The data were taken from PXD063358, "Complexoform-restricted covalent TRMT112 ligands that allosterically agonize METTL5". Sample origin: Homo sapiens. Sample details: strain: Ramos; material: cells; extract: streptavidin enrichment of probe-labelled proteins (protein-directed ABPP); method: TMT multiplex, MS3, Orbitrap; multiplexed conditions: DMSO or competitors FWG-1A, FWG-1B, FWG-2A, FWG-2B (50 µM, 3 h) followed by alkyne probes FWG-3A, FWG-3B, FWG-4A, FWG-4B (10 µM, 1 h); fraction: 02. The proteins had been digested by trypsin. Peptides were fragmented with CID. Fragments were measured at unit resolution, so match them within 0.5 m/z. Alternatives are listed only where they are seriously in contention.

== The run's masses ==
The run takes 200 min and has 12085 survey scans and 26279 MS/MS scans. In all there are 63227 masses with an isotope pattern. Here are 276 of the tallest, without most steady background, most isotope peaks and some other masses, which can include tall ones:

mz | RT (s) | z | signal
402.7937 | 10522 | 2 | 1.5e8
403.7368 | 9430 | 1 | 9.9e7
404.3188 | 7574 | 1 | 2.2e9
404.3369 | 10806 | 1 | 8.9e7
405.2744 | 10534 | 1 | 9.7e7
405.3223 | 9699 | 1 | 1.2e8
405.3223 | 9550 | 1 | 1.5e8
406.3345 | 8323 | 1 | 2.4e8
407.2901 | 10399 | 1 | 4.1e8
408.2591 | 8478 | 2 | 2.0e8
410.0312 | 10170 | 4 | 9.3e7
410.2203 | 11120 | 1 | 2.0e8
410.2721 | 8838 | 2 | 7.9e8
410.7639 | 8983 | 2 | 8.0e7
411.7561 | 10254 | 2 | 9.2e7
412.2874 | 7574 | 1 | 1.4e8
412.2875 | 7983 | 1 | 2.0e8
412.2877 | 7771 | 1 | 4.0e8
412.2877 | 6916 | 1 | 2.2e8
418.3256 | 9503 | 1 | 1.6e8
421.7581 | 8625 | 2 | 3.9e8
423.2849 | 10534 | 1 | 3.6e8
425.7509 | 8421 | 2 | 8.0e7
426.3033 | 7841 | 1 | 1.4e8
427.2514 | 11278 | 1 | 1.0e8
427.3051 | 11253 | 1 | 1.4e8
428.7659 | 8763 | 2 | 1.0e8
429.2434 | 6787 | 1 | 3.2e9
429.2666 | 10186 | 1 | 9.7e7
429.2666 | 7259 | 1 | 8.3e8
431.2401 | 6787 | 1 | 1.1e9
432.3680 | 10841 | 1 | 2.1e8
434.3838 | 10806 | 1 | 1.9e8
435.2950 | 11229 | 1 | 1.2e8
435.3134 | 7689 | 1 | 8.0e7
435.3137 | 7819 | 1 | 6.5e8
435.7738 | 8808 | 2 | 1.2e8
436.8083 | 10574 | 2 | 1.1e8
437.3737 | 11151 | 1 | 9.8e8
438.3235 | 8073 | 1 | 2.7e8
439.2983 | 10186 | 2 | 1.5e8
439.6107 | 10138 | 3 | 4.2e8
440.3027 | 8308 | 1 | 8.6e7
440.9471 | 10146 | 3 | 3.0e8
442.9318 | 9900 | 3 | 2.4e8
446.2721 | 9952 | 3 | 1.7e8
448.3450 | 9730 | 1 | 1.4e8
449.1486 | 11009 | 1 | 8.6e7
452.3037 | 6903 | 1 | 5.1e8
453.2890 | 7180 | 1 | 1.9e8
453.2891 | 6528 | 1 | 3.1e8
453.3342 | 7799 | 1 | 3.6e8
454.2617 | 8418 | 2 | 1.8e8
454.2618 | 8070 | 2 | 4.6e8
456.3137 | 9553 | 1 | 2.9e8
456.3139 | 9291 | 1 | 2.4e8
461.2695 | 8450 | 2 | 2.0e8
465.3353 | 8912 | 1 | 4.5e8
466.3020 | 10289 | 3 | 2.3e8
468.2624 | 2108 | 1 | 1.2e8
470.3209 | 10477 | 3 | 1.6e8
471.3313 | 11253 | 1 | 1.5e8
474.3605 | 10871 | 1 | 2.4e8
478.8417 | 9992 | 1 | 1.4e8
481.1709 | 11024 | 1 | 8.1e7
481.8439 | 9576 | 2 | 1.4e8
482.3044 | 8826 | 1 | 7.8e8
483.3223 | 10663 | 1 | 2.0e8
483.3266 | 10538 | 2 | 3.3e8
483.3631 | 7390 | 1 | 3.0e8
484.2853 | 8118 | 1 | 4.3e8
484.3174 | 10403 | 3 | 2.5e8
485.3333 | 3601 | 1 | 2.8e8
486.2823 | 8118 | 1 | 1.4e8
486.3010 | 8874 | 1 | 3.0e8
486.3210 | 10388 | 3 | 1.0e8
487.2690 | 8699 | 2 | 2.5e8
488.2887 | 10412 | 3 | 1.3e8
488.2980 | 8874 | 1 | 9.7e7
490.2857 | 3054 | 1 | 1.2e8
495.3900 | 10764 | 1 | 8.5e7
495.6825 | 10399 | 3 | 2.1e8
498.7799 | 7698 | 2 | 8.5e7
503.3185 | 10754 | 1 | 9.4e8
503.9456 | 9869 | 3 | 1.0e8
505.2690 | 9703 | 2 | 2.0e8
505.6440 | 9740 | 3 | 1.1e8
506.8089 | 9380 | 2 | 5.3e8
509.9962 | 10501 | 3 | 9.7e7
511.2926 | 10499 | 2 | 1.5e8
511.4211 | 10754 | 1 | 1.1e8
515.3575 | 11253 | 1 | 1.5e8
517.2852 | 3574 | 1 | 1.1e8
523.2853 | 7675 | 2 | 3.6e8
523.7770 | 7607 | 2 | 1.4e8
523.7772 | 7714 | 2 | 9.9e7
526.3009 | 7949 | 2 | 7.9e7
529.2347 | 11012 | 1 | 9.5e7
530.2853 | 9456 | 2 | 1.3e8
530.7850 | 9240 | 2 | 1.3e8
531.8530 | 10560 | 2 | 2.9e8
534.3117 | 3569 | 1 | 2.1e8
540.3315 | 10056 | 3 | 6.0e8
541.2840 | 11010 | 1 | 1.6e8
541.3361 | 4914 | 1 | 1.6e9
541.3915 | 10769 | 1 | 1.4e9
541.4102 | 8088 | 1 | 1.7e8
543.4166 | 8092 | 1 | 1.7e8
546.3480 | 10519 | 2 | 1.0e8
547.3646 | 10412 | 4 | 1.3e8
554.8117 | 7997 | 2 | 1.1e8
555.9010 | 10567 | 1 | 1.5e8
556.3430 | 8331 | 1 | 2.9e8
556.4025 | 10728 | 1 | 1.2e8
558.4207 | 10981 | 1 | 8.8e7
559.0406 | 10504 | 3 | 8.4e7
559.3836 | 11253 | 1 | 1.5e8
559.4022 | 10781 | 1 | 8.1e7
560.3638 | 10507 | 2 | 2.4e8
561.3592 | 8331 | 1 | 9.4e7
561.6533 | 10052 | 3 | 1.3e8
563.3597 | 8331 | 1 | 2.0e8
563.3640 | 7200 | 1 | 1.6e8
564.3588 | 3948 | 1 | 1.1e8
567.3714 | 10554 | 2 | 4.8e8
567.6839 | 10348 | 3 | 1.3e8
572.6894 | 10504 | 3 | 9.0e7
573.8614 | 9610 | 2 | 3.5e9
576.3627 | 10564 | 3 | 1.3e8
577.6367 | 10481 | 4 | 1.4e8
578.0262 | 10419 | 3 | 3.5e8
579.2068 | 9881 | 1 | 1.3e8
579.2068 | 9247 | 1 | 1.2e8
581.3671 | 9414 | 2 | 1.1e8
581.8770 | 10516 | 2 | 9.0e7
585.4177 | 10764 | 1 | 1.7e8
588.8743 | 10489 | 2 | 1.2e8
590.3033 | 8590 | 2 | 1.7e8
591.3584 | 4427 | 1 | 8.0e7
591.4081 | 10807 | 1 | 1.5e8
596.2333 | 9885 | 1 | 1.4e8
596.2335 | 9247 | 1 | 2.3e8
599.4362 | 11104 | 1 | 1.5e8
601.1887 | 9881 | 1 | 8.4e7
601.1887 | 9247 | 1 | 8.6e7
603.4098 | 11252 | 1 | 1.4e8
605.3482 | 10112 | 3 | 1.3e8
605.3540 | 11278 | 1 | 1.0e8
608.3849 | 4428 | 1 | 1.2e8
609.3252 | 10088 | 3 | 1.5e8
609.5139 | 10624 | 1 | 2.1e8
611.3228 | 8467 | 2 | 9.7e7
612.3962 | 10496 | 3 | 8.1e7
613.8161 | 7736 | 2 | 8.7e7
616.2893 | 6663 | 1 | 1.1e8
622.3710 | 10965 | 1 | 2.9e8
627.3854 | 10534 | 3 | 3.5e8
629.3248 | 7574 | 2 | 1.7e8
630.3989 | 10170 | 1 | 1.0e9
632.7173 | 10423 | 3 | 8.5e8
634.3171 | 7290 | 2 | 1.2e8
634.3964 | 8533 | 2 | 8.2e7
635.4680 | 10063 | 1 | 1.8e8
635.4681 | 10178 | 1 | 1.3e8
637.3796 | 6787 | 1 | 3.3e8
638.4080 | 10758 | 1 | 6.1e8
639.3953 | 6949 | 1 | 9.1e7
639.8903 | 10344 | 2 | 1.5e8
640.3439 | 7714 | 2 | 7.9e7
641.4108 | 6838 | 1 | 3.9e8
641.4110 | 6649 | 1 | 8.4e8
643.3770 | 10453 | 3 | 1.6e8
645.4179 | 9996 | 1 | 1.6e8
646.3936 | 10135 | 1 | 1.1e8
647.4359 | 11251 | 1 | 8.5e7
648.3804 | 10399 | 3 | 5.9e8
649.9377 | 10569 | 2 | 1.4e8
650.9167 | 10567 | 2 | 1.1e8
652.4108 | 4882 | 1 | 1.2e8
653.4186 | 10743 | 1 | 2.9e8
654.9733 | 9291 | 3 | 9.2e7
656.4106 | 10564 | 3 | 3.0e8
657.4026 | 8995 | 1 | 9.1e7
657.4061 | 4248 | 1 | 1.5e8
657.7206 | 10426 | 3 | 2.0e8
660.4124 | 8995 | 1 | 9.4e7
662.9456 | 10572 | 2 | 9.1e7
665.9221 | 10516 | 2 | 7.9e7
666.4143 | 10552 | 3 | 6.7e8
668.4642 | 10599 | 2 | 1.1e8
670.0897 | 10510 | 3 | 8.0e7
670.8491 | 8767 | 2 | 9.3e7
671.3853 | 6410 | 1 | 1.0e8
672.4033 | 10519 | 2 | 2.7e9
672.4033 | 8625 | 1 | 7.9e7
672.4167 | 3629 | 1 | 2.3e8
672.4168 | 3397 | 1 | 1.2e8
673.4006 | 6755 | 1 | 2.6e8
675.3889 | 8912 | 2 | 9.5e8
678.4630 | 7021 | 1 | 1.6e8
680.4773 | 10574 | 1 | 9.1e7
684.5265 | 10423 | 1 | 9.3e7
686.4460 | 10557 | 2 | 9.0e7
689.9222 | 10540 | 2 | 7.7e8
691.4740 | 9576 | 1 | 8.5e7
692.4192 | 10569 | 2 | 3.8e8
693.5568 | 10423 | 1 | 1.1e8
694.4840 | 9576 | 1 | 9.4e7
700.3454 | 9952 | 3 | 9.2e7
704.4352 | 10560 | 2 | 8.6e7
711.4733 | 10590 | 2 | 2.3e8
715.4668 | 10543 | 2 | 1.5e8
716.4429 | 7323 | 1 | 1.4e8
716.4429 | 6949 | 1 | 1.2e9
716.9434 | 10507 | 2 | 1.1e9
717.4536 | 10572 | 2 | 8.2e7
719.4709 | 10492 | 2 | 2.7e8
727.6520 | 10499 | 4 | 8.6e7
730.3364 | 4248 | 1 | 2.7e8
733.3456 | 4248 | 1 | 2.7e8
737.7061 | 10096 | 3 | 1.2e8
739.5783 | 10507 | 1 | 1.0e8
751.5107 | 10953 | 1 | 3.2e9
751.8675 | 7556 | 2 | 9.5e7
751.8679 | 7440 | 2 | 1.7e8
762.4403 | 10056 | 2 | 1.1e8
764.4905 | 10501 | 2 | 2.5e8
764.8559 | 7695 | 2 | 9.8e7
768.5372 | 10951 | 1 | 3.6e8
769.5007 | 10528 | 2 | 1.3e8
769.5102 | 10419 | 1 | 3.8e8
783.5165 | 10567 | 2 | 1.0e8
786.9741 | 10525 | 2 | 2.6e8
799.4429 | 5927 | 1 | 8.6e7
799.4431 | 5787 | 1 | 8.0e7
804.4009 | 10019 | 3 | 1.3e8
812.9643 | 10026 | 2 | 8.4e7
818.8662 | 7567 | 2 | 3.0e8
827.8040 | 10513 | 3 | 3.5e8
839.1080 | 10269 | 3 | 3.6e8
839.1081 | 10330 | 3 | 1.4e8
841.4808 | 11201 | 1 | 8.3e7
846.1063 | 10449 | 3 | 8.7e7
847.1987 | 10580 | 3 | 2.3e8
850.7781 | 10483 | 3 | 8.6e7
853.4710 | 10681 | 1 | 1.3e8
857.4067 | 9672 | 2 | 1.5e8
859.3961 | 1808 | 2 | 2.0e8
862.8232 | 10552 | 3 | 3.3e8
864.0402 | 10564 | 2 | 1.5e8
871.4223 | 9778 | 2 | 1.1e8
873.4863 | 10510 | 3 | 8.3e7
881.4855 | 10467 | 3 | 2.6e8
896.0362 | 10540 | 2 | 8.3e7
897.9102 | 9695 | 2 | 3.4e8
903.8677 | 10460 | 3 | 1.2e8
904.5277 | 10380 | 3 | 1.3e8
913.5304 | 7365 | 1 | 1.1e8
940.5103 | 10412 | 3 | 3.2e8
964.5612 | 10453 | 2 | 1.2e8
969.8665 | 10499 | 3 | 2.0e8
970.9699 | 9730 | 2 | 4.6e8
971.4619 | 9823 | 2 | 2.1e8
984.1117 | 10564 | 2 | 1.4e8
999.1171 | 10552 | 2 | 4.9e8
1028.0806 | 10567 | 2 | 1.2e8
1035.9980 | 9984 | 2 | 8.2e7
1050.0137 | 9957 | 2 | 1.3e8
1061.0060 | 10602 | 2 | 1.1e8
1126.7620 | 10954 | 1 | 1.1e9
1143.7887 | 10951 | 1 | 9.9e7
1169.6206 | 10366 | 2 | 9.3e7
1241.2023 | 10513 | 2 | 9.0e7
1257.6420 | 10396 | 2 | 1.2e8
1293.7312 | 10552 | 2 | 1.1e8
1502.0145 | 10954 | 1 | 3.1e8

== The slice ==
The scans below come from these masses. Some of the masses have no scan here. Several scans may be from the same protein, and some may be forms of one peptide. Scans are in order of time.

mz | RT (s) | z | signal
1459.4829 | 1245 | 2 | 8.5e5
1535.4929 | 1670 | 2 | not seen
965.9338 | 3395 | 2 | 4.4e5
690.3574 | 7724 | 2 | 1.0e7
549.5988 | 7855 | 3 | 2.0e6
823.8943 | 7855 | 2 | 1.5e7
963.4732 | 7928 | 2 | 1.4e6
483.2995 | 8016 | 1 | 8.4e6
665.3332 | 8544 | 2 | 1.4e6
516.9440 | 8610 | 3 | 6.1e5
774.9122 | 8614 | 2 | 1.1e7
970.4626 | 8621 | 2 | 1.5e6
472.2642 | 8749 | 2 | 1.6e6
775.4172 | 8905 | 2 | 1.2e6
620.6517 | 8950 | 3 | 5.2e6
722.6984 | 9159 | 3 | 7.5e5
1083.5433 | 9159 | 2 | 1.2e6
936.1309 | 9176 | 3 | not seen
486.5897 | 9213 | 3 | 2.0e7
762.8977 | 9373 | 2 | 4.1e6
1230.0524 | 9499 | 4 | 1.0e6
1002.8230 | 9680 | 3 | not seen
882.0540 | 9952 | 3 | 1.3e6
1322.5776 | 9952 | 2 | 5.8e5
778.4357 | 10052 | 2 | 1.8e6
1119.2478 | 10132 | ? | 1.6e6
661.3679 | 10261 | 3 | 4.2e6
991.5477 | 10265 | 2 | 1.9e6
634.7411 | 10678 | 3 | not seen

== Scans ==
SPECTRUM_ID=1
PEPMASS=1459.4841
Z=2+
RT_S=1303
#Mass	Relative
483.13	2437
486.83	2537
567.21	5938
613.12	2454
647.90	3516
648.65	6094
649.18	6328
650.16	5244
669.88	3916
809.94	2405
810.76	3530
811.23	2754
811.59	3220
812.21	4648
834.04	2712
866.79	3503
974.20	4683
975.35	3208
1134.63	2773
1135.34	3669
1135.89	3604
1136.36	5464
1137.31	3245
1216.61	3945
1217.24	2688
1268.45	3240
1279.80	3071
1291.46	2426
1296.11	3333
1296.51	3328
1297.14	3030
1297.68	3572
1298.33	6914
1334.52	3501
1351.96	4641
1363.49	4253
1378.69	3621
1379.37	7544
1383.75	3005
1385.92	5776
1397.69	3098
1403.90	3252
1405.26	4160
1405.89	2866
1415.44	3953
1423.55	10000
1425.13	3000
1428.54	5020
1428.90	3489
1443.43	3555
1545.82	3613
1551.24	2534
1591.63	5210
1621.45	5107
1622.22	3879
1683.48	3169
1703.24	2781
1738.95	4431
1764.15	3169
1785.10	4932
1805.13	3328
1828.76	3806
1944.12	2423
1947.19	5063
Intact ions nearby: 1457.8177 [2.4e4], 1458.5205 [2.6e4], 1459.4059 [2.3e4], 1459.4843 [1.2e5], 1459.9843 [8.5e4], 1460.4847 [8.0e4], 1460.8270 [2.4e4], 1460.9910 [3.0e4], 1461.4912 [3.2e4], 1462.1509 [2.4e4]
What each peak is: none
Top hit: no peptide assigned

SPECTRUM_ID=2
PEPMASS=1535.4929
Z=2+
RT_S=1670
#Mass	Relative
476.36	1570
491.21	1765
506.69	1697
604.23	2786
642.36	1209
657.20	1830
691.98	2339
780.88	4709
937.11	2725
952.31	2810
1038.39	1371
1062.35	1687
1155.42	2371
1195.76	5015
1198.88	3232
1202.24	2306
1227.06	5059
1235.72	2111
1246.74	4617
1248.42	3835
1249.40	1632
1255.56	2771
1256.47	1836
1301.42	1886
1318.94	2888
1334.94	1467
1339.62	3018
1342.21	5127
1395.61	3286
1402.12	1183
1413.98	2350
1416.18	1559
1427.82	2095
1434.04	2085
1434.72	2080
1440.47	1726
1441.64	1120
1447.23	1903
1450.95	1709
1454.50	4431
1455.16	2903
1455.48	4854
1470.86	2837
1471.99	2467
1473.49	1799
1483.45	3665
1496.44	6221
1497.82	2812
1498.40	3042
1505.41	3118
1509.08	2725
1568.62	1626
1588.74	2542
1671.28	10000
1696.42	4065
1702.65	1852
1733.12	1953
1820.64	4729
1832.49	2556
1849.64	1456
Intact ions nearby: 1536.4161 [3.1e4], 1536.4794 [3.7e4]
What each peak is: none
Top hit: not identified

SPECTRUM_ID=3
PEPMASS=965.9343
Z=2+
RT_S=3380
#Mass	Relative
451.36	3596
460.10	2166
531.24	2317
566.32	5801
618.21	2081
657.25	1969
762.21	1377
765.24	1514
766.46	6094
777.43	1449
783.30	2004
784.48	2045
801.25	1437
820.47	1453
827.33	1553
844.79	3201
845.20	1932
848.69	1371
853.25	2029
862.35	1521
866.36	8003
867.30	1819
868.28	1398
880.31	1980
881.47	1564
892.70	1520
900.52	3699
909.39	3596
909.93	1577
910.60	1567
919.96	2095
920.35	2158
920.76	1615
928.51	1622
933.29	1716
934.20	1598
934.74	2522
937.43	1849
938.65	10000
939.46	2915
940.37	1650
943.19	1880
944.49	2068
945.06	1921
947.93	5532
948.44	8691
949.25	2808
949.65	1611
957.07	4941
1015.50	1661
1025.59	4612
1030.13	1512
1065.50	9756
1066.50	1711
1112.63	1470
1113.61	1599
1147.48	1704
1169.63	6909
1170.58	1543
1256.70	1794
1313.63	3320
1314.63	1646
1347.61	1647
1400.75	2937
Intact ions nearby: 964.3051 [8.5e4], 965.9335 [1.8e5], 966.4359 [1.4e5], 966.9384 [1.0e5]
What each peak is:
451.36,y1
566.32,y2
766.46,y4
881.47,y5
938.65,y6
1025.59,y7
1112.63,y8
1169.63,y9
1256.70,y10
1313.63,y11
1400.75,y12
844.79,y15++
909.39,y16++
460.10,b4
531.24,b5
618.21,b6
762.21,b8
657.25,b7-H2O
801.25,b9-H2O
1147.48,b13-H2O
1347.61,b15-H2O
957.07,p-H2O++
939.46,y6 13C
1170.58,y9 13C
1314.63,y11 13C
Top hit: [+42.0106]-AEC[+57.0215]GASGSGSSGDSLDK[+304.2071]
Match probability: 0.99
Source protein: 4'-phosphopantetheine phosphatase (PANK4, Q9NVE7)

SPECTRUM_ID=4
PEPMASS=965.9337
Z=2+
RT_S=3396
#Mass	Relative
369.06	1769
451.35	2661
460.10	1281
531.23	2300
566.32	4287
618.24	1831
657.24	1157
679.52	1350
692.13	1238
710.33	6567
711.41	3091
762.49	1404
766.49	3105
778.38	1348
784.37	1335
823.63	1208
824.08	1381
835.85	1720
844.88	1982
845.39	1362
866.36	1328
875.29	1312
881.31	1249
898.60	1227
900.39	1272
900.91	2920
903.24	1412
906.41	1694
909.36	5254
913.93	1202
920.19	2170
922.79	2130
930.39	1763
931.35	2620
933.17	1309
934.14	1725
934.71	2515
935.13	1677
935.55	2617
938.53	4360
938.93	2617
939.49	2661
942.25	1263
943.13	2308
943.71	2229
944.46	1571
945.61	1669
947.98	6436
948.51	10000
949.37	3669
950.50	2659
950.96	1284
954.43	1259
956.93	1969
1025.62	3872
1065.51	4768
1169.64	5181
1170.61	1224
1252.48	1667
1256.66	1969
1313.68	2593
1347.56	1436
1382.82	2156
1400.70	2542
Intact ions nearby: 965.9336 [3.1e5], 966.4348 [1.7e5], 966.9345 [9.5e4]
Same precursor as scan 3 and at about the same time. Recurring here: scan 3's y6, y7, y9, y10, y11, y12, y15++ and y16++.
What each peak is:
451.35,y1
566.32,y2
679.52,y3
766.49,y4
938.53,y6
1025.62,y7
1169.64,y9
1256.66,y10
1313.68,y11
1400.70,y12
844.88,y15++
909.36,y16++
460.10,b4
531.23,b5
618.24,b6
906.41,b10
1252.48,b14
657.24,b7-H2O
1347.56,b15-H2O
956.93,p-H2O++
1170.61,y9 13C
Top hit: [+42.0106]-AEC[+57.0215]GASGSGSSGDSLDK[+304.2071]
Match probability: 0.99
Source protein: 4'-phosphopantetheine phosphatase (PANK4, Q9NVE7)

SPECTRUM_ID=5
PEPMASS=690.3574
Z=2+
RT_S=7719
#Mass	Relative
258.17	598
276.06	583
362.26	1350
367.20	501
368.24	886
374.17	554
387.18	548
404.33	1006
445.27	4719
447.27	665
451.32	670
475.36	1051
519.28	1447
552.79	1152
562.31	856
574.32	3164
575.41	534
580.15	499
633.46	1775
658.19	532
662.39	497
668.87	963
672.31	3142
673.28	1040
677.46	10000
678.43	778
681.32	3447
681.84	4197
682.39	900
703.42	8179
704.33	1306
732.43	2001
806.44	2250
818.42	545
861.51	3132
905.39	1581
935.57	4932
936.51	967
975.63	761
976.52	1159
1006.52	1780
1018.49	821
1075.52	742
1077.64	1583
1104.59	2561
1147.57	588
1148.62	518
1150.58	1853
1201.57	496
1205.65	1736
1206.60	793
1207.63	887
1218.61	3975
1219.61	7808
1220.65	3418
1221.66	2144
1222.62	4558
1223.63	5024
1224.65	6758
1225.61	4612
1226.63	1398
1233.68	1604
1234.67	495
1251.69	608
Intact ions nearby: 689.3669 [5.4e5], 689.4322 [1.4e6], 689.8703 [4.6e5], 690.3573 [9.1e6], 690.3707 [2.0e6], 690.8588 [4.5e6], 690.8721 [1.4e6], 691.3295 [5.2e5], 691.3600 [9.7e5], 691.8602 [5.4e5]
What each peak is:
374.17,y3
574.32,y5
703.42,y6
818.42,y7
1018.49,y9
362.26,b1
562.31,b3
677.46,b4
806.44,b5
1006.52,b7
1077.64,b8
1205.65,b9
681.84,p-H2O++
575.41,y5 13C
678.43,b4 13C
704.33,y6 13C
1206.60,b9 13C
Top hit: [+304.2071]-GSLDEAEAQR
Match probability: 0.95
Source protein: Coiled-coil domain-containing protein 157 (CCDC157, Q569K6)

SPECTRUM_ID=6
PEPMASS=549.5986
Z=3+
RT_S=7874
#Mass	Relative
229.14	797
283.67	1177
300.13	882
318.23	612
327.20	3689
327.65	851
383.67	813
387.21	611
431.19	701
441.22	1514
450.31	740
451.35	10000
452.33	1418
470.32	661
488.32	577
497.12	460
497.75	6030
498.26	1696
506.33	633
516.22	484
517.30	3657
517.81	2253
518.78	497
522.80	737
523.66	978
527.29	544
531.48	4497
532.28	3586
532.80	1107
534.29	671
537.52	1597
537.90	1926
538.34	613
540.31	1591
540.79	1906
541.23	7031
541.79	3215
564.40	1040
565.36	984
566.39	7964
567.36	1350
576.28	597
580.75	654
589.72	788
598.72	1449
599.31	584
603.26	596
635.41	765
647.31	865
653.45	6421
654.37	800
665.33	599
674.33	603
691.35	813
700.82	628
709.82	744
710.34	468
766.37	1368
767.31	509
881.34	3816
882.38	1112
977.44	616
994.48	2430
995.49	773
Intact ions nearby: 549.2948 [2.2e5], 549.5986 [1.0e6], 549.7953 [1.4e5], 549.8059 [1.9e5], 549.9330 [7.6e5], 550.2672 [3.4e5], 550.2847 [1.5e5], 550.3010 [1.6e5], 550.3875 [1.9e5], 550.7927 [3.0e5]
What each peak is:
451.35,y1
566.39,y2
283.67,y2++
653.45,y3
327.20,y3++
522.80,y6++
674.33,y9++
709.82,y10++
229.14,b2
300.13,b3
387.21,b4
488.32,b5
603.26,b6
766.37,b7
383.67,b7++
881.34,b8
994.48,b9
497.75,b9++
541.23,b10++
598.72,b11++
635.41,y3-H2O
470.32,b5-H2O
977.44,b9-NH3
589.72,b11-H2O++
441.22,b8++ or y5++
452.33,y1 13C
567.36,y2 13C
654.37,y3 13C
767.31,b7 13C
882.38,b8 13C
995.49,b9 13C
Top hit: NNASTDYDLSDK[+304.2071]
Match probability: 0.99
Source protein: Large ribosomal subunit protein uL3 (RPL3, P39023)

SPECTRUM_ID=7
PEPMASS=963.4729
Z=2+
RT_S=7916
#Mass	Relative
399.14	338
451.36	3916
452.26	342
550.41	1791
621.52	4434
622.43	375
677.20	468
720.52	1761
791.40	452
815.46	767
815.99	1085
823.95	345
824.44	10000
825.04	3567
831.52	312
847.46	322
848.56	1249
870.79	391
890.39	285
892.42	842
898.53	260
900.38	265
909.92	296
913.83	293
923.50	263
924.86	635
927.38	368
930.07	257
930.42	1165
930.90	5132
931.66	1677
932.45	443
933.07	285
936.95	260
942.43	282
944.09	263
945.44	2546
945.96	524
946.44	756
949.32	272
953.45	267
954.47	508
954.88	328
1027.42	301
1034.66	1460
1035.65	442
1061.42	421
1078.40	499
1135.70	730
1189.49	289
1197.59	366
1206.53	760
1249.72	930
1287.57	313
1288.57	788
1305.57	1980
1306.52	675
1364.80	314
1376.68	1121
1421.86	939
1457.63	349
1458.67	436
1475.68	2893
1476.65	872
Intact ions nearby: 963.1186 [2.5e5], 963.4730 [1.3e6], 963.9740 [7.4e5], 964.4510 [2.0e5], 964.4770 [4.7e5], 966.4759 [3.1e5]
What each peak is:
451.36,y1
550.41,y2
621.52,y3
720.52,y4
848.56,y5
1034.66,y7
1135.70,y8
1249.72,y9
1364.80,y10
1421.86,y11
824.44,y13++
677.20,b6
791.40,b7
892.42,b8
949.32,b9
1078.40,b10
1206.53,b11
1305.57,b12
1376.68,b13
1475.68,b14
831.52,y5-NH3
1061.42,b10-NH3
1189.49,b11-NH3
1287.57,b12-H2O
1288.57,b12-NH3
1457.63,b14-H2O
1458.67,b14-NH3
954.47,p-H2O++
452.26,y1 13C
622.43,y3 13C
1035.65,y7 13C
1306.52,b12 13C
1476.65,b14 13C
Top hit: YDPEGDNTGEQVAVK[+304.2071]
Match probability: 0.99
Source protein: Tyrosine-protein kinase JAK1 (JAK1, P23458)

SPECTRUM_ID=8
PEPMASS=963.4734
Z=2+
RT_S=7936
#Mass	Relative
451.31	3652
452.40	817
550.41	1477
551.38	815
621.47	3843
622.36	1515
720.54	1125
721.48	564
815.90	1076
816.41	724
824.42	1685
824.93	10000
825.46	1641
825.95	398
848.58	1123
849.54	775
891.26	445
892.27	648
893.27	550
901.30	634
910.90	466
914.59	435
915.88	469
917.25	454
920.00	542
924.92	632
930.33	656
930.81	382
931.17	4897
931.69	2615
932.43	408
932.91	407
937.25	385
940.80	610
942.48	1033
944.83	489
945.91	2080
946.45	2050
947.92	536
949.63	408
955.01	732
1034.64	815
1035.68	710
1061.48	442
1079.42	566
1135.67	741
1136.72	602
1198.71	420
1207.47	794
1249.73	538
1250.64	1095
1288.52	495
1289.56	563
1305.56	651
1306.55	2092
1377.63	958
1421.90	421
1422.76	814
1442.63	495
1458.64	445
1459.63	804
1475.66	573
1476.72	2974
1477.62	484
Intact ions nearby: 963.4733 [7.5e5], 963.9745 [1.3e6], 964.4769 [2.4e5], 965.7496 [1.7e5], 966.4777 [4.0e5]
The same precursor as scan 7 and at about the same time. The peaks in common include that scan's y3, y4, y5, y7, y8, y9, y11 and y13++.
What each peak is:
451.31,y1
550.41,y2
621.47,y3
720.54,y4
848.58,y5
1034.64,y7
1135.67,y8
1249.73,y9
1421.90,y11
824.93,y13++
892.27,b8
1305.56,b12
1475.66,b14
932.43,b9-NH3
1061.48,b10-NH3
1288.52,b12-NH3
1458.64,b14-NH3
452.40,y1 13C
622.36,y3 13C
721.48,y4 13C
849.54,y5 13C
1136.72,y8 13C
Top hit: YDPEGDNTGEQVAVK[+304.2071]
Match probability: 0.99
Source protein: Tyrosine-protein kinase JAK1 (JAK1, P23458)

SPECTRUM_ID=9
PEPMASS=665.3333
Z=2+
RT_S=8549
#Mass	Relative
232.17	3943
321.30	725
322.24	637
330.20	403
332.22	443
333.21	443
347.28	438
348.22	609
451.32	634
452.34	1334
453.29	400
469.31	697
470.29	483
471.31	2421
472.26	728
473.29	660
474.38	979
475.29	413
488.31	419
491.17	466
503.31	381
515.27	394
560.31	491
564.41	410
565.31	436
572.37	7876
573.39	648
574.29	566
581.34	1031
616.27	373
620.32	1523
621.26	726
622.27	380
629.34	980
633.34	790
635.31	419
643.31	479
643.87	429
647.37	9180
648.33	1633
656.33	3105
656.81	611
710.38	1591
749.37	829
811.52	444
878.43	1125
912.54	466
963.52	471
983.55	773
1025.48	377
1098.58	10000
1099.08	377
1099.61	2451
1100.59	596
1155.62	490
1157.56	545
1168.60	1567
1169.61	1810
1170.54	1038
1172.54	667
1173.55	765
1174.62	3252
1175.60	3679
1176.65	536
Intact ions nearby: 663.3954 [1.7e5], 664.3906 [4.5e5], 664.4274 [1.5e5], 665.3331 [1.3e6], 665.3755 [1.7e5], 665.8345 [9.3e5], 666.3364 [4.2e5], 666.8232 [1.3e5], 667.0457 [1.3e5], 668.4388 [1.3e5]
What each peak is:
232.17,y2
347.28,y3
620.32,y6
749.37,y7
878.43,y8
452.34,b1
581.34,b2
710.38,b3
811.52,b4
912.54,b5
983.55,b6
1098.58,b7
1155.62,b8
330.20,y3-NH3
656.33,p-H2O++
453.29,b1 13C
621.26,y6 13C
Top hit: [+304.2071]-FEETTADGR
Match probability: 0.99
Source protein: Fatty acid-binding protein 5 (FABP5, Q01469)

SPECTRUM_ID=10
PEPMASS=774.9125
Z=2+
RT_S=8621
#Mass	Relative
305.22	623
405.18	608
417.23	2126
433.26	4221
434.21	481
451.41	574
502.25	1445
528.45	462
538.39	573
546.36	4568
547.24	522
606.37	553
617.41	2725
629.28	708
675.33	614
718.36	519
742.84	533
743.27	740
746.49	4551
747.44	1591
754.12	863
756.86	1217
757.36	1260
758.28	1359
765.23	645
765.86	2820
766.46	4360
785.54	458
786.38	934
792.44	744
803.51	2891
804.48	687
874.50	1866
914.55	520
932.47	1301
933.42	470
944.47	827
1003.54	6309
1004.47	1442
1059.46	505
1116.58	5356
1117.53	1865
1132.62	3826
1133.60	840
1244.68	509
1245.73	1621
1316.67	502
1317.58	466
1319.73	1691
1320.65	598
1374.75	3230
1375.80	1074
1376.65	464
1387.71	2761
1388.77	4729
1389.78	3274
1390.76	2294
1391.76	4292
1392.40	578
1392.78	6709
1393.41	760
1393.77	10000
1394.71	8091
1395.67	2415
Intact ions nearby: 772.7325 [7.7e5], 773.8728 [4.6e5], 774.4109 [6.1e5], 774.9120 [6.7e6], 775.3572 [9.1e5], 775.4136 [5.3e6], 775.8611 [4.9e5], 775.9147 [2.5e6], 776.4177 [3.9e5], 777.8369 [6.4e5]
What each peak is:
417.23,y3
675.33,y5
803.51,y6
932.47,y7
1003.54,y8
502.25,y8++
1116.58,y9
433.26,b1
617.41,b3
746.49,b4
874.50,b5
1132.62,b7
1245.73,b8
1374.75,b9
785.54,y6-H2O
786.38,y6-NH3
914.55,y7-H2O
405.18,a1
718.36,a4
546.36,y4 or b2
765.86,p-H2O++
434.21,b1 13C
747.44,b4 13C
804.48,y6 13C
933.42,y7 13C
1004.47,y8 13C
1117.53,y9 13C
1133.60,b7 13C
1375.80,b9 13C
Top hit: [+304.2071]-QLAEQEELER
Match probability: 0.99
Source protein: Switch-associated protein 70 (SWAP70, Q9UH65)

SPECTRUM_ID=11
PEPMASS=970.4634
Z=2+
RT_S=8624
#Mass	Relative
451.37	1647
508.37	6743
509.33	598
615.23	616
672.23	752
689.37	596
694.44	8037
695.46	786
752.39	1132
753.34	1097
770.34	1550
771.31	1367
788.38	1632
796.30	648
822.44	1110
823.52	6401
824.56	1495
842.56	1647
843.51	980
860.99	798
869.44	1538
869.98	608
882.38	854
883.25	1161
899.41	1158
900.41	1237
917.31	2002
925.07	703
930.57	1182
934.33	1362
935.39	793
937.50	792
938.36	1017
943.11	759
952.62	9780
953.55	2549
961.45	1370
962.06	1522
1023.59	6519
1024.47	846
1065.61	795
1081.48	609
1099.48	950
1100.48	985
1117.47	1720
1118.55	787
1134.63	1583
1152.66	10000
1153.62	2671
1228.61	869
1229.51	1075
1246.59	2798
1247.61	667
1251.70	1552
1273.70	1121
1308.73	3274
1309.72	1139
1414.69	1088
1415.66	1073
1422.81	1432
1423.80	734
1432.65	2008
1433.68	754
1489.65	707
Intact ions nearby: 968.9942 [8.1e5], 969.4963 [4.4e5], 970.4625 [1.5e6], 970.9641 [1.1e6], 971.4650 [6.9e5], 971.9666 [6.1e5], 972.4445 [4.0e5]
What each peak is:
451.37,y1
508.37,y2
694.44,y3
823.52,y4
952.62,y5
1023.59,y6
1152.66,y7
1251.70,y8
1308.73,y9
1422.81,y10
869.44,y13++
689.37,b7
788.38,b8
917.31,b9
1117.47,b11
1246.59,b12
1432.65,b13
1489.65,b14
1134.63,y7-H2O
615.23,b6-NH3
672.23,b7-NH3
770.34,b8-H2O
899.41,b9-H2O
900.41,b9-NH3
1099.48,b11-H2O
1100.48,b11-NH3
1228.61,b12-H2O
1229.51,b12-NH3
1414.69,b13-H2O
961.45,p-H2O++
509.33,y2 13C
695.46,y3 13C
824.56,y4 13C
953.55,y5 13C
1024.47,y6 13C
1118.55,b11 13C
1153.62,y7 13C
1247.61,b12 13C
1309.72,y9 13C
1415.66,b13-H2O 13C
1423.80,y10 13C
1433.68,b13 13C
Top hit: TTGEENGVEAEEWGK[+304.2071]
Match probability: 0.99
Source protein: Dynamin-1-like protein (DNM1L, O00429)

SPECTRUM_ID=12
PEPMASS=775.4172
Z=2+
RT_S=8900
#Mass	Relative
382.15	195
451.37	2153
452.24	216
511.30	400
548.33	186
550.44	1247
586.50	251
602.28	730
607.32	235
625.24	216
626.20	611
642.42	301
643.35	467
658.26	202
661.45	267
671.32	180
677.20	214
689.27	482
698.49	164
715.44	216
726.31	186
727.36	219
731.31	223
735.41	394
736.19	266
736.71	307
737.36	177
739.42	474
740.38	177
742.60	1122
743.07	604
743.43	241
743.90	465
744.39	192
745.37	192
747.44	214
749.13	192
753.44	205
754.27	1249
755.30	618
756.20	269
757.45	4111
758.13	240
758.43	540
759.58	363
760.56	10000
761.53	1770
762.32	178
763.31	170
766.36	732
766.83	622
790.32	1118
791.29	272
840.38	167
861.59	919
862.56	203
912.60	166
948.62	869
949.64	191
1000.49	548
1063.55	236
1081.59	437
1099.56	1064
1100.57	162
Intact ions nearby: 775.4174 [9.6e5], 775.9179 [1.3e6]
What each peak is:
451.37,y1
550.44,y2
760.56,y4
861.59,y5
948.62,y6
602.28,b5
689.27,b6
790.32,b7
1000.49,b9
1099.56,b10
742.60,y4-H2O
671.32,b6-H2O
1081.59,b10-H2O
452.24,y1 13C
761.53,y4 13C
791.29,b7 13C
862.56,y5 13C
949.64,y6 13C
1100.57,b10 13C
Top hit: DLEDESTPIVK[+304.2071]
Match probability: 0.99
Source protein: Endoplasmic reticulum transmembrane helix translocase (ATP13A1, Q9HD20)

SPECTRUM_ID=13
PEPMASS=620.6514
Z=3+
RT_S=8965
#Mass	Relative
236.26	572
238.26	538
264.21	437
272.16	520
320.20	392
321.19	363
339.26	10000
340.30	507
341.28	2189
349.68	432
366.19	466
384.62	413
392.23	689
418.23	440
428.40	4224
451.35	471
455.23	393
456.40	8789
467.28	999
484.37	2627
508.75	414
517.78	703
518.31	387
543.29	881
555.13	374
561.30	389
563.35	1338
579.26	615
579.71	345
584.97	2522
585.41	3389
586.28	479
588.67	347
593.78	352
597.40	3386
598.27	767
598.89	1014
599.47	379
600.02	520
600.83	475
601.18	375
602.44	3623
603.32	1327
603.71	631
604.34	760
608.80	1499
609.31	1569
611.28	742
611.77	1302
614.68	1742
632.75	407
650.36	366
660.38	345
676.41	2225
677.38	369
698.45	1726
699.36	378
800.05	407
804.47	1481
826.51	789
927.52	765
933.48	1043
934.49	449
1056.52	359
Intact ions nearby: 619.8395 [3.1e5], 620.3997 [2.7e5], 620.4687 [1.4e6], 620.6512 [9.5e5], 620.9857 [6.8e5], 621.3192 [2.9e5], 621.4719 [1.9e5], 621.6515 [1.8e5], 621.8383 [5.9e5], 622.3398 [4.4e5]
What each peak is:
597.40,y5
698.45,y6
349.68,y6++
826.51,y7
927.52,y8
1056.52,y9
563.35,b2
676.41,b3
804.47,b4
933.48,b5
467.28,b5++
517.78,b6++
800.05,b11++
614.68,p-H2O+++
598.27,y5 13C
677.38,b3 13C
699.36,y6 13C
934.49,b5 13C
Top hit: [+304.2071]-EEIQETQTPTHSR
Match probability: 0.99
Source protein: MKI67 FHA domain-interacting nucleolar phosphoprotein (NIFK, Q9BYG3)

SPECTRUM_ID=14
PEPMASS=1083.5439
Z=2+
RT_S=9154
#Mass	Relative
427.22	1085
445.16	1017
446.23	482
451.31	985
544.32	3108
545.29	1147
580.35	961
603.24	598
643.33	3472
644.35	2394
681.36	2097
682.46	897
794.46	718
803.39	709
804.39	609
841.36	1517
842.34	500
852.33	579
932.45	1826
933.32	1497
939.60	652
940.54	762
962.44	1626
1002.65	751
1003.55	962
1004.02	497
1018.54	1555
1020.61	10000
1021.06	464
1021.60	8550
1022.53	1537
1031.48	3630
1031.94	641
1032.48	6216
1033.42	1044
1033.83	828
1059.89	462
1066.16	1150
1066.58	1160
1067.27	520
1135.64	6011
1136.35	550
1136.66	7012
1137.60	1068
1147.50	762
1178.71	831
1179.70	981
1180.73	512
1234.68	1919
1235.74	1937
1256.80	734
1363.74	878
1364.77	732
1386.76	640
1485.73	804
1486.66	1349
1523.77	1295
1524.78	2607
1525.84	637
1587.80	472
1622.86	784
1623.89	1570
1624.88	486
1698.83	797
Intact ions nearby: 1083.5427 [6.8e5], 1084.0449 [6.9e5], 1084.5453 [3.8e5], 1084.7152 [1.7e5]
What each peak is:
451.31,y1
580.35,y2
681.36,y3
794.46,y4
1020.61,y6
1135.64,y7
1234.68,y8
1363.74,y9
1523.77,y10
1622.86,y11
445.16,b4
544.32,b5
643.33,b6
803.39,b7
932.45,b8
1031.48,b9
1485.73,b13
1002.65,y6-H2O
1003.55,y6-NH3
427.22,b4-H2O
545.29,b5 13C
682.46,y3 13C
1364.77,y9 13C
Top hit: [+42.0106]-SDSLVVC[+57.0215]EVDPELTEK[+304.2071]
Match probability: 0.99
Source protein: Glia maturation factor gamma (GMFG, O60234)

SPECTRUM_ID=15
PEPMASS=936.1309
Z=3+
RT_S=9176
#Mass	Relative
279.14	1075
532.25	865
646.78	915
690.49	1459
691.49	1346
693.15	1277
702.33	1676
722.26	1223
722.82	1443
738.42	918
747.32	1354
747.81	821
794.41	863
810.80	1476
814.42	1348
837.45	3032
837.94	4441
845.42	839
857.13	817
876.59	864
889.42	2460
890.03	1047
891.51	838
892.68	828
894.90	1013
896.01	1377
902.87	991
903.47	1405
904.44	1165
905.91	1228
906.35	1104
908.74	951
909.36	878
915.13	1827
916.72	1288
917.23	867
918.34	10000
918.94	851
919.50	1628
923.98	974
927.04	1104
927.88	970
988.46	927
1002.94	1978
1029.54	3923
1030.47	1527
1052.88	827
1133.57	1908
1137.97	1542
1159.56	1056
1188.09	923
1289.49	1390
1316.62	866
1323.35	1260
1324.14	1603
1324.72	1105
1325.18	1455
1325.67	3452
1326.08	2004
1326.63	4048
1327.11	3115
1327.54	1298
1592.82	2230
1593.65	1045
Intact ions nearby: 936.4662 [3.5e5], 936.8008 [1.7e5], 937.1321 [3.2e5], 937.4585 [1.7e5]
What each peak is:
702.33,y7
1029.54,y10
722.82,y13++
837.45,y15++
894.90,y16++
1002.94,y19++
1137.97,y22++
532.25,b3
1133.57,b10
889.42,b15++
988.46,b17++
1052.88,b18++
1316.62,b24++
814.42,y8-NH3
1030.47,y10 13C
Top hit: [+304.2071]-GAVAAEGASDTEREEPTESQGLAAR
Match probability: 0.90
Source protein: PHD and RING finger domain-containing protein 1 (PHRF1, Q9P1Y6)

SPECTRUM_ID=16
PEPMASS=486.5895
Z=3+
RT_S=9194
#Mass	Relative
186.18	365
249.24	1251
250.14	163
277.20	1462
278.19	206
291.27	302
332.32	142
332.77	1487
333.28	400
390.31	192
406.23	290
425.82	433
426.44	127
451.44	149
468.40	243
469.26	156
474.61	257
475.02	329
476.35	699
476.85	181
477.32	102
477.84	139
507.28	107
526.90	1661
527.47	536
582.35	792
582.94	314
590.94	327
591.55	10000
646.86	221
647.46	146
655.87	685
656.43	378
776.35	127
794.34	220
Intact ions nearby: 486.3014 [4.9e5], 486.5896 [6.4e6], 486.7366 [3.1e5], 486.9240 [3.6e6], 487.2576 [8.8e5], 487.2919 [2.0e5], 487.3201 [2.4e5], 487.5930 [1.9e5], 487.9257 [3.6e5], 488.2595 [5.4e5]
What each peak is:
332.77,y3++
425.82,y5++
476.35,y6++
526.90,y7++
591.55,y8++
655.87,y9++
277.20,b2
406.23,b3
794.34,b7
582.35,y8-H2O++
646.86,y9-H2O++
249.24,a2
Top hit: FEETTADGRK[+304.2071]
Match probability: 0.99
Source protein: Fatty acid-binding protein 5 (FABP5, Q01469)

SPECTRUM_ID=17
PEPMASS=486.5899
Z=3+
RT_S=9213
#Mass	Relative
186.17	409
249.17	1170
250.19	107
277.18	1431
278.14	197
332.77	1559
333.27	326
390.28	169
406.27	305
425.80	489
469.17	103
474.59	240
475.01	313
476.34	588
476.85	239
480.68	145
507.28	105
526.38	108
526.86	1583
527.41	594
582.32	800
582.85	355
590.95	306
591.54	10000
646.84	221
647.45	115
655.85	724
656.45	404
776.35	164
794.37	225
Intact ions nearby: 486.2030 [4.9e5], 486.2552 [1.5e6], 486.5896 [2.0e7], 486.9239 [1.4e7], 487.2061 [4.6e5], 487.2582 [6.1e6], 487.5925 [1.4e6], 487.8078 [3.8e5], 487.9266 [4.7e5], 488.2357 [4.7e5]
The same precursor as scan 16 and at about the same time. Recurring here: that scan's b3, b7, y3++, y5++, y6++, y7++, y8++ and y9++.
What each peak is:
332.77,y3++
425.80,y5++
476.34,y6++
526.86,y7++
591.54,y8++
655.85,y9++
277.18,b2
406.27,b3
507.28,b4
794.37,b7
646.84,y9-H2O++
249.17,a2
Top hit: FEETTADGRK[+304.2071]
Match probability: 0.99
Source protein: Fatty acid-binding protein 5 (FABP5, Q01469)

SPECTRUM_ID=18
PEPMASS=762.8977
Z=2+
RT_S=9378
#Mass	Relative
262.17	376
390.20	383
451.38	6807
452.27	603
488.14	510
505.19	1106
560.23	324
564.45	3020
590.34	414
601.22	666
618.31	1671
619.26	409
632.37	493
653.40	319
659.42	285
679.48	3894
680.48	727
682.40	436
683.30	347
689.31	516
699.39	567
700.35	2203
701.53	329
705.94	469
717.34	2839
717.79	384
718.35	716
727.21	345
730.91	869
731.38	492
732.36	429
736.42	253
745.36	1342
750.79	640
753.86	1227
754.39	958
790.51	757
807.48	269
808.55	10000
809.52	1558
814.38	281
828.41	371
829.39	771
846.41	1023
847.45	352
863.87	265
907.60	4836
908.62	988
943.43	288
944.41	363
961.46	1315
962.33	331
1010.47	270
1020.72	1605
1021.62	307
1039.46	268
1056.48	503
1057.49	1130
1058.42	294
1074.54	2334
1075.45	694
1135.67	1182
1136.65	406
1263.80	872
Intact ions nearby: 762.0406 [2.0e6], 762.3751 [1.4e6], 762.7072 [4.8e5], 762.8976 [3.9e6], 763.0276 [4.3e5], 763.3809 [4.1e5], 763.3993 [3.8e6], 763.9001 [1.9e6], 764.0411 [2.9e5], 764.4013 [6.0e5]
What each peak is:
451.38,y1
564.45,y2
679.48,y3
808.55,y4
907.60,y5
1020.72,y6
1135.67,y7
1263.80,y8
632.37,y8++
705.94,y9++
262.17,b2
390.20,b3
505.19,b4
618.31,b5
717.34,b6
846.41,b7
961.46,b8
1074.54,b9
790.51,y4-H2O
488.14,b4-NH3
601.22,b5-NH3
699.39,b6-H2O
700.35,b6-NH3
828.41,b7-H2O
829.39,b7-NH3
943.43,b8-H2O
944.41,b8-NH3
1056.48,b9-H2O
1057.49,b9-NH3
590.34,a5
753.86,p-H2O++
452.27,y1 13C
619.26,b5 13C
680.48,y3 13C
701.53,b6-NH3 13C
809.52,y4 13C
847.45,b7 13C
908.62,y5 13C
962.33,b8 13C
1021.62,y6 13C
1058.42,b9-NH3 13C
1075.45,b9 13C
1136.65,y7 13C
Top hit: NM[+15.9949]QDLVEDLK[+304.2071]
Match probability: 0.99
Source protein: Keratin, type II cytoskeletal 6B (KRT6B, P04259) (or a close relative), a common contaminant

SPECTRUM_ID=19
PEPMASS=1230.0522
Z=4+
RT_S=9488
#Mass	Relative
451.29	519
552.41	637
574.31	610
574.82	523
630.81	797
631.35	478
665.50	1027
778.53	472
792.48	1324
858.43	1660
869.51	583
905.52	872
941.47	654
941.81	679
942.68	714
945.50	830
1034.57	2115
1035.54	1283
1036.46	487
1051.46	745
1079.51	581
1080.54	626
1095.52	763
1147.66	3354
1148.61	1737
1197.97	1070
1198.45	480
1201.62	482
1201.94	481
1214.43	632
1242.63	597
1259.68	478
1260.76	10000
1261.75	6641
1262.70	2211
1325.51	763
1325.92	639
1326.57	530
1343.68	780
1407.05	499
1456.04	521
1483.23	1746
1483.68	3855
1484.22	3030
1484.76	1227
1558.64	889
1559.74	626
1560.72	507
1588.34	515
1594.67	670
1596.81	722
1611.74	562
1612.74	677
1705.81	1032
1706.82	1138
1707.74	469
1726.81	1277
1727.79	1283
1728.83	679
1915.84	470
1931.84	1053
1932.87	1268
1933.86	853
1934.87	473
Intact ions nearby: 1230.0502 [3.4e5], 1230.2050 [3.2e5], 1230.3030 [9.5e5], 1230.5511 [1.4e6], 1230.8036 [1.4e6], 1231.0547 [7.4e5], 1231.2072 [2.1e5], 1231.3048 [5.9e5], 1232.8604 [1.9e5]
What each peak is:
858.43,y8
945.50,y9
1726.81,y16
792.48,b4
905.52,b5
1034.57,b6
1147.66,b7
1260.76,b8
1483.68,b22++
631.35,y6-NH3
1611.74,y15-H2O
1612.74,y15-NH3
1242.63,b8-H2O
1343.68,b20-H2O++
1035.54,b6 13C
1148.61,b7 13C
1261.75,b8 13C
1727.79,y16 13C
Top hit: [+304.2071]-NEEDIEIIPIQEEEEEETETNFPEPPQDQESSPIENDSSP
Match probability: 0.60
Source protein: B-lymphocyte antigen CD20 (MS4A1, P11836), if the peptide is right

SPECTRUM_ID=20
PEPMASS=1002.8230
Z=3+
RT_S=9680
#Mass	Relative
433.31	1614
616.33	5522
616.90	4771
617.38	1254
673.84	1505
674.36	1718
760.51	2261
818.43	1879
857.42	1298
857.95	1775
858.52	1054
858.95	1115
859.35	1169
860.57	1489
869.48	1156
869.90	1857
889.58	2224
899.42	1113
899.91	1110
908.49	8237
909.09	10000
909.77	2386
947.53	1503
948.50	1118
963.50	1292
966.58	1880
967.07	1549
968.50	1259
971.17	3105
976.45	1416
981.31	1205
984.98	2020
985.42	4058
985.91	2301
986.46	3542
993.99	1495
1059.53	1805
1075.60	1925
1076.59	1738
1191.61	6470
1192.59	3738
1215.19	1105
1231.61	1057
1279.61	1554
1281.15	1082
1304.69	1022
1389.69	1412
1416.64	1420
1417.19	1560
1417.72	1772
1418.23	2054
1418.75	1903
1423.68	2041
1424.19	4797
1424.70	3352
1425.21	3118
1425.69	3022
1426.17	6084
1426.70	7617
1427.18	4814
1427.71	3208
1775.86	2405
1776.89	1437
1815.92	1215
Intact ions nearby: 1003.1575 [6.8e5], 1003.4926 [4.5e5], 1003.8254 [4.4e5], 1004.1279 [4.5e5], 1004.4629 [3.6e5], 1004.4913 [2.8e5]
What each peak is:
760.51,y8
889.58,y9
1075.60,y11
1231.61,y12
616.33,y12++
673.84,y13++
1815.92,y17
908.49,y17++
433.31,b1
818.43,b4
947.53,b5
1191.61,b7
1304.69,b8
1418.75,b9
1775.86,b12
1416.64,b23++
1059.53,b15++ or b6-NH3
948.50,b5 13C
1192.59,b7 13C
1776.89,b12 13C
Top hit: [+304.2071]-QQQEEEDLNLEDRGEETVLGGGTR
Match probability: 0.99
Source protein: G patch domain-containing protein 4 (GPATCH4, Q5T3I0)

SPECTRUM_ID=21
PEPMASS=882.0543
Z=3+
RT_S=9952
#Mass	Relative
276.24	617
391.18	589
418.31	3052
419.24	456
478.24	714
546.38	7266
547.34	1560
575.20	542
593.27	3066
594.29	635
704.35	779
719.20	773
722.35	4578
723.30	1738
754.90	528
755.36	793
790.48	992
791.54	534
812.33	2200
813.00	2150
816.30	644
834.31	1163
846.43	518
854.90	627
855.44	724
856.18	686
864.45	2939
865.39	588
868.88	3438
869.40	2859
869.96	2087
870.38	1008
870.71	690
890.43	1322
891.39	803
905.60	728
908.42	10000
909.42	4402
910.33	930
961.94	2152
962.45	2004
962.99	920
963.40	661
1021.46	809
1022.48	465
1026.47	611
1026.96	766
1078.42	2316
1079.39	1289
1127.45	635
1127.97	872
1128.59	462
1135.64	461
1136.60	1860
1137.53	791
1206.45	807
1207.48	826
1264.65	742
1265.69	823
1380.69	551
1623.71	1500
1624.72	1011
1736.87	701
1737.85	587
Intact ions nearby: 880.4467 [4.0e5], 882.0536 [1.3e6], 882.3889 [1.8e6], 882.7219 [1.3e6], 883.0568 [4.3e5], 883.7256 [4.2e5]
What each peak is:
276.24,y2
391.18,y3
478.24,y4
593.27,y5
722.35,y6
908.42,y7
1021.46,y8
1136.60,y9
1265.69,y10
1380.69,y11
813.00,y13++
418.31,b1
546.38,b2
790.48,b4
905.60,b5
1135.64,b7
1264.65,b8
754.90,b10++
1623.71,b11
812.33,b11++
1736.87,b12
868.88,b12++
961.94,b13++
1026.47,b14++
1127.97,b16++
575.20,y5-H2O
704.35,y6-H2O
890.43,y7-H2O
419.24,b1 13C
547.34,b2 13C
594.29,y5 13C
723.30,y6 13C
791.54,b4 13C
909.42,y7 13C
1022.48,y8 13C
1137.53,y9 13C
1737.85,b12 13C
Top hit: [+304.2071]-IQPFDDDEDEDIWEDSDTR
Match probability: 0.99
Source protein: Serine/threonine-protein phosphatase 6 regulatory subunit 2 (PPP6R2, O75170)

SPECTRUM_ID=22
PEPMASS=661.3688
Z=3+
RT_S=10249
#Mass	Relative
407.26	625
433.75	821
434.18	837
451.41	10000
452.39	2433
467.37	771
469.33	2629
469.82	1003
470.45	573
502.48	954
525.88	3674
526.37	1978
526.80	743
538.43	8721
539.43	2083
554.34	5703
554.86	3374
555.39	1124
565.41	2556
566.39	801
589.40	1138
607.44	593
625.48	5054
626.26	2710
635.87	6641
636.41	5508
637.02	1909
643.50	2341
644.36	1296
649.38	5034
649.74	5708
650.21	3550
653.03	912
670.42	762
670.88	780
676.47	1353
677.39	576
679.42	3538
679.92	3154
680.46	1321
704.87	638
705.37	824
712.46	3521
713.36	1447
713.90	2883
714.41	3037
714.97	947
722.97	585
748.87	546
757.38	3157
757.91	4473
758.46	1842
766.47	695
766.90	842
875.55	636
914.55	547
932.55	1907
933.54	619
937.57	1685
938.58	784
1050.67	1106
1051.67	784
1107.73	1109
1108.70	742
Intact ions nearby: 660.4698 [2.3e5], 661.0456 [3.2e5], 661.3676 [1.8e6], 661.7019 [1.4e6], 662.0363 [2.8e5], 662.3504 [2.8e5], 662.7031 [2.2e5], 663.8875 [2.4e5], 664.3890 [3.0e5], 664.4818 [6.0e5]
What each peak is:
451.41,y1
538.43,y2
625.48,y3
712.46,y4
875.55,y5
932.55,y6
565.41,b2
937.57,b6
469.33,b6++
1050.67,b7
525.88,b7++
1107.73,b8
554.34,b8++
635.87,b9++
679.42,b10++
722.97,b11++
607.44,y3-H2O
914.55,y6-H2O
670.42,b10-H2O++
713.90,b11-H2O++
539.43,y2 13C
566.39,b2 13C
713.36,y4 13C
933.54,y6 13C
938.58,b6 13C
1051.67,b7 13C
1108.70,b8 13C
Top hit: [+304.2071]-FLPGM[+15.9949]AIGYSSSK[+304.2071]
Match probability: 0.98
Source protein: Spermidine synthase (SRM, P19623)

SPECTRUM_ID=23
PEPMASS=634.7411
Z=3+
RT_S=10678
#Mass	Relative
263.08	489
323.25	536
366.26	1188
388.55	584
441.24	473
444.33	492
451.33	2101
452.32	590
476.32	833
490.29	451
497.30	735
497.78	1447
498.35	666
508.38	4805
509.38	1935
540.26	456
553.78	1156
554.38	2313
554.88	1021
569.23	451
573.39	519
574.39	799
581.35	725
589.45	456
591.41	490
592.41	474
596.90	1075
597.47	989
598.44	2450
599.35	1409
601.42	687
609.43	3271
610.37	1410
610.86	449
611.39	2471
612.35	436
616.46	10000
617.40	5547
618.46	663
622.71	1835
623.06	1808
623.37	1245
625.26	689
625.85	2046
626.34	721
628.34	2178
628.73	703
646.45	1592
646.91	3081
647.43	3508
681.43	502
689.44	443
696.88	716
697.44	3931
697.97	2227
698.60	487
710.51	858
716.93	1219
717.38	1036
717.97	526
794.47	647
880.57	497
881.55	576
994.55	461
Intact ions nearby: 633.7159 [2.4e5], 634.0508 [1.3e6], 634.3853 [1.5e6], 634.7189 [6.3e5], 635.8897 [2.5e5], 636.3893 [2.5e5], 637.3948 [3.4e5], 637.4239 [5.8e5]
What each peak is:
451.33,y1
611.39,y2
710.51,y3
589.45,y7++
628.34,b3
596.90,b8++
646.91,b9++
717.38,b10-H2O++
476.32,y5++ or b6++
452.32,y1 13C
612.35,y2 13C
Top hit: [+304.2071]-LLPPLLQIVC[+57.0215]K[+304.2071]
Match probability: 0.90
Source protein: Importin-4 (IPO4, Q8TEX9)

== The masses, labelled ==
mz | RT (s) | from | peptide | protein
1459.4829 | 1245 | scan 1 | no label | -
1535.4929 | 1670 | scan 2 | no label | -
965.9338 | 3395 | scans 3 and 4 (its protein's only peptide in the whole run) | [+42.0106]-AEC[+57.0215]GASGSGSSGDSLDK[+304.2071] | PANK4 (rests on one peptide)
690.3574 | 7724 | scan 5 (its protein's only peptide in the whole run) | [+304.2071]-GSLDEAEAQR | CCDC157 (rests on one peptide)
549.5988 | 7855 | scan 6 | NNASTDYDLSDK[+304.2071] | RPL3
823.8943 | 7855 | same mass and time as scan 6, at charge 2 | NNASTDYDLSDK[+304.2071] | RPL3
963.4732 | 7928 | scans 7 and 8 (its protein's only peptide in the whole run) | YDPEGDNTGEQVAVK[+304.2071] | JAK1 (rests on one peptide)
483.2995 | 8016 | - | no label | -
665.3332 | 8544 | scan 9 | [+304.2071]-FEETTADGR | FABP5
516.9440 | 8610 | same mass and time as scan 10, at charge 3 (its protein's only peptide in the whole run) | [+304.2071]-QLAEQEELER | SWAP70 (rests on one peptide)
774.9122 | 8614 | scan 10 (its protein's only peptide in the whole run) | [+304.2071]-QLAEQEELER | SWAP70 (rests on one peptide)
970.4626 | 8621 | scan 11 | TTGEENGVEAEEWGK[+304.2071] | DNM1L
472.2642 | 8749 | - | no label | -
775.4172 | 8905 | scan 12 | DLEDESTPIVK[+304.2071] | ATP13A1
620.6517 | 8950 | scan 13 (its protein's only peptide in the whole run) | [+304.2071]-EEIQETQTPTHSR | NIFK (rests on one peptide)
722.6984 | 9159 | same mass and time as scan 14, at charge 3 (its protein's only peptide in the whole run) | [+42.0106]-SDSLVVC[+57.0215]EVDPELTEK[+304.2071] | GMFG (rests on one peptide)
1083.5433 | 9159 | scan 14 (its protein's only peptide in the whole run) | [+42.0106]-SDSLVVC[+57.0215]EVDPELTEK[+304.2071] | GMFG (rests on one peptide)
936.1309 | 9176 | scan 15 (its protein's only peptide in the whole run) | [+304.2071]-GAVAAEGASDTEREEPTESQGLAAR | PHRF1 (rests on one peptide)
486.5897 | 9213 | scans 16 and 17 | FEETTADGRK[+304.2071] | FABP5
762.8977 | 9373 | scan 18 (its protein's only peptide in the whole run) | NM[+15.9949]QDLVEDLK[+304.2071] | KRT6B (or a close relative), a contaminant (rests on one peptide)
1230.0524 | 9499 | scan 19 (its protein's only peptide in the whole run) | [+304.2071]-NEEDIEIIPIQEEEEEETETNFPEPPQDQESSPIENDSSP (uncertain) | MS4A1, if the peptide is right (rests on one peptide)
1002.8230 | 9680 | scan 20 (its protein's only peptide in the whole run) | [+304.2071]-QQQEEEDLNLEDRGEETVLGGGTR | GPATCH4 (rests on one peptide)
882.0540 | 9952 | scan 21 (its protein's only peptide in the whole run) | [+304.2071]-IQPFDDDEDEDIWEDSDTR | PPP6R2 (rests on one peptide)
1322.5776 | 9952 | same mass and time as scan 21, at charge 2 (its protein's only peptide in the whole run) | [+304.2071]-IQPFDDDEDEDIWEDSDTR | PPP6R2 (rests on one peptide)
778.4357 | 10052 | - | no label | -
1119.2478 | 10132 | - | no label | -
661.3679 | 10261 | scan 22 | [+304.2071]-FLPGM[+15.9949]AIGYSSSK[+304.2071] | SRM
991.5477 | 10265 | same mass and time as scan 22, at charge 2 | [+304.2071]-FLPGM[+15.9949]AIGYSSSK[+304.2071] | SRM
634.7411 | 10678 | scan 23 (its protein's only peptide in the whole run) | [+304.2071]-LLPPLLQIVC[+57.0215]K[+304.2071] | IPO4 (rests on one peptide)

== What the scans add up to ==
- Scans 9, 16 and 17: 2 peptides of Fatty acid-binding protein 5 (FABP5, Q01469). These scans cover residues 73-82 of its 135 residues.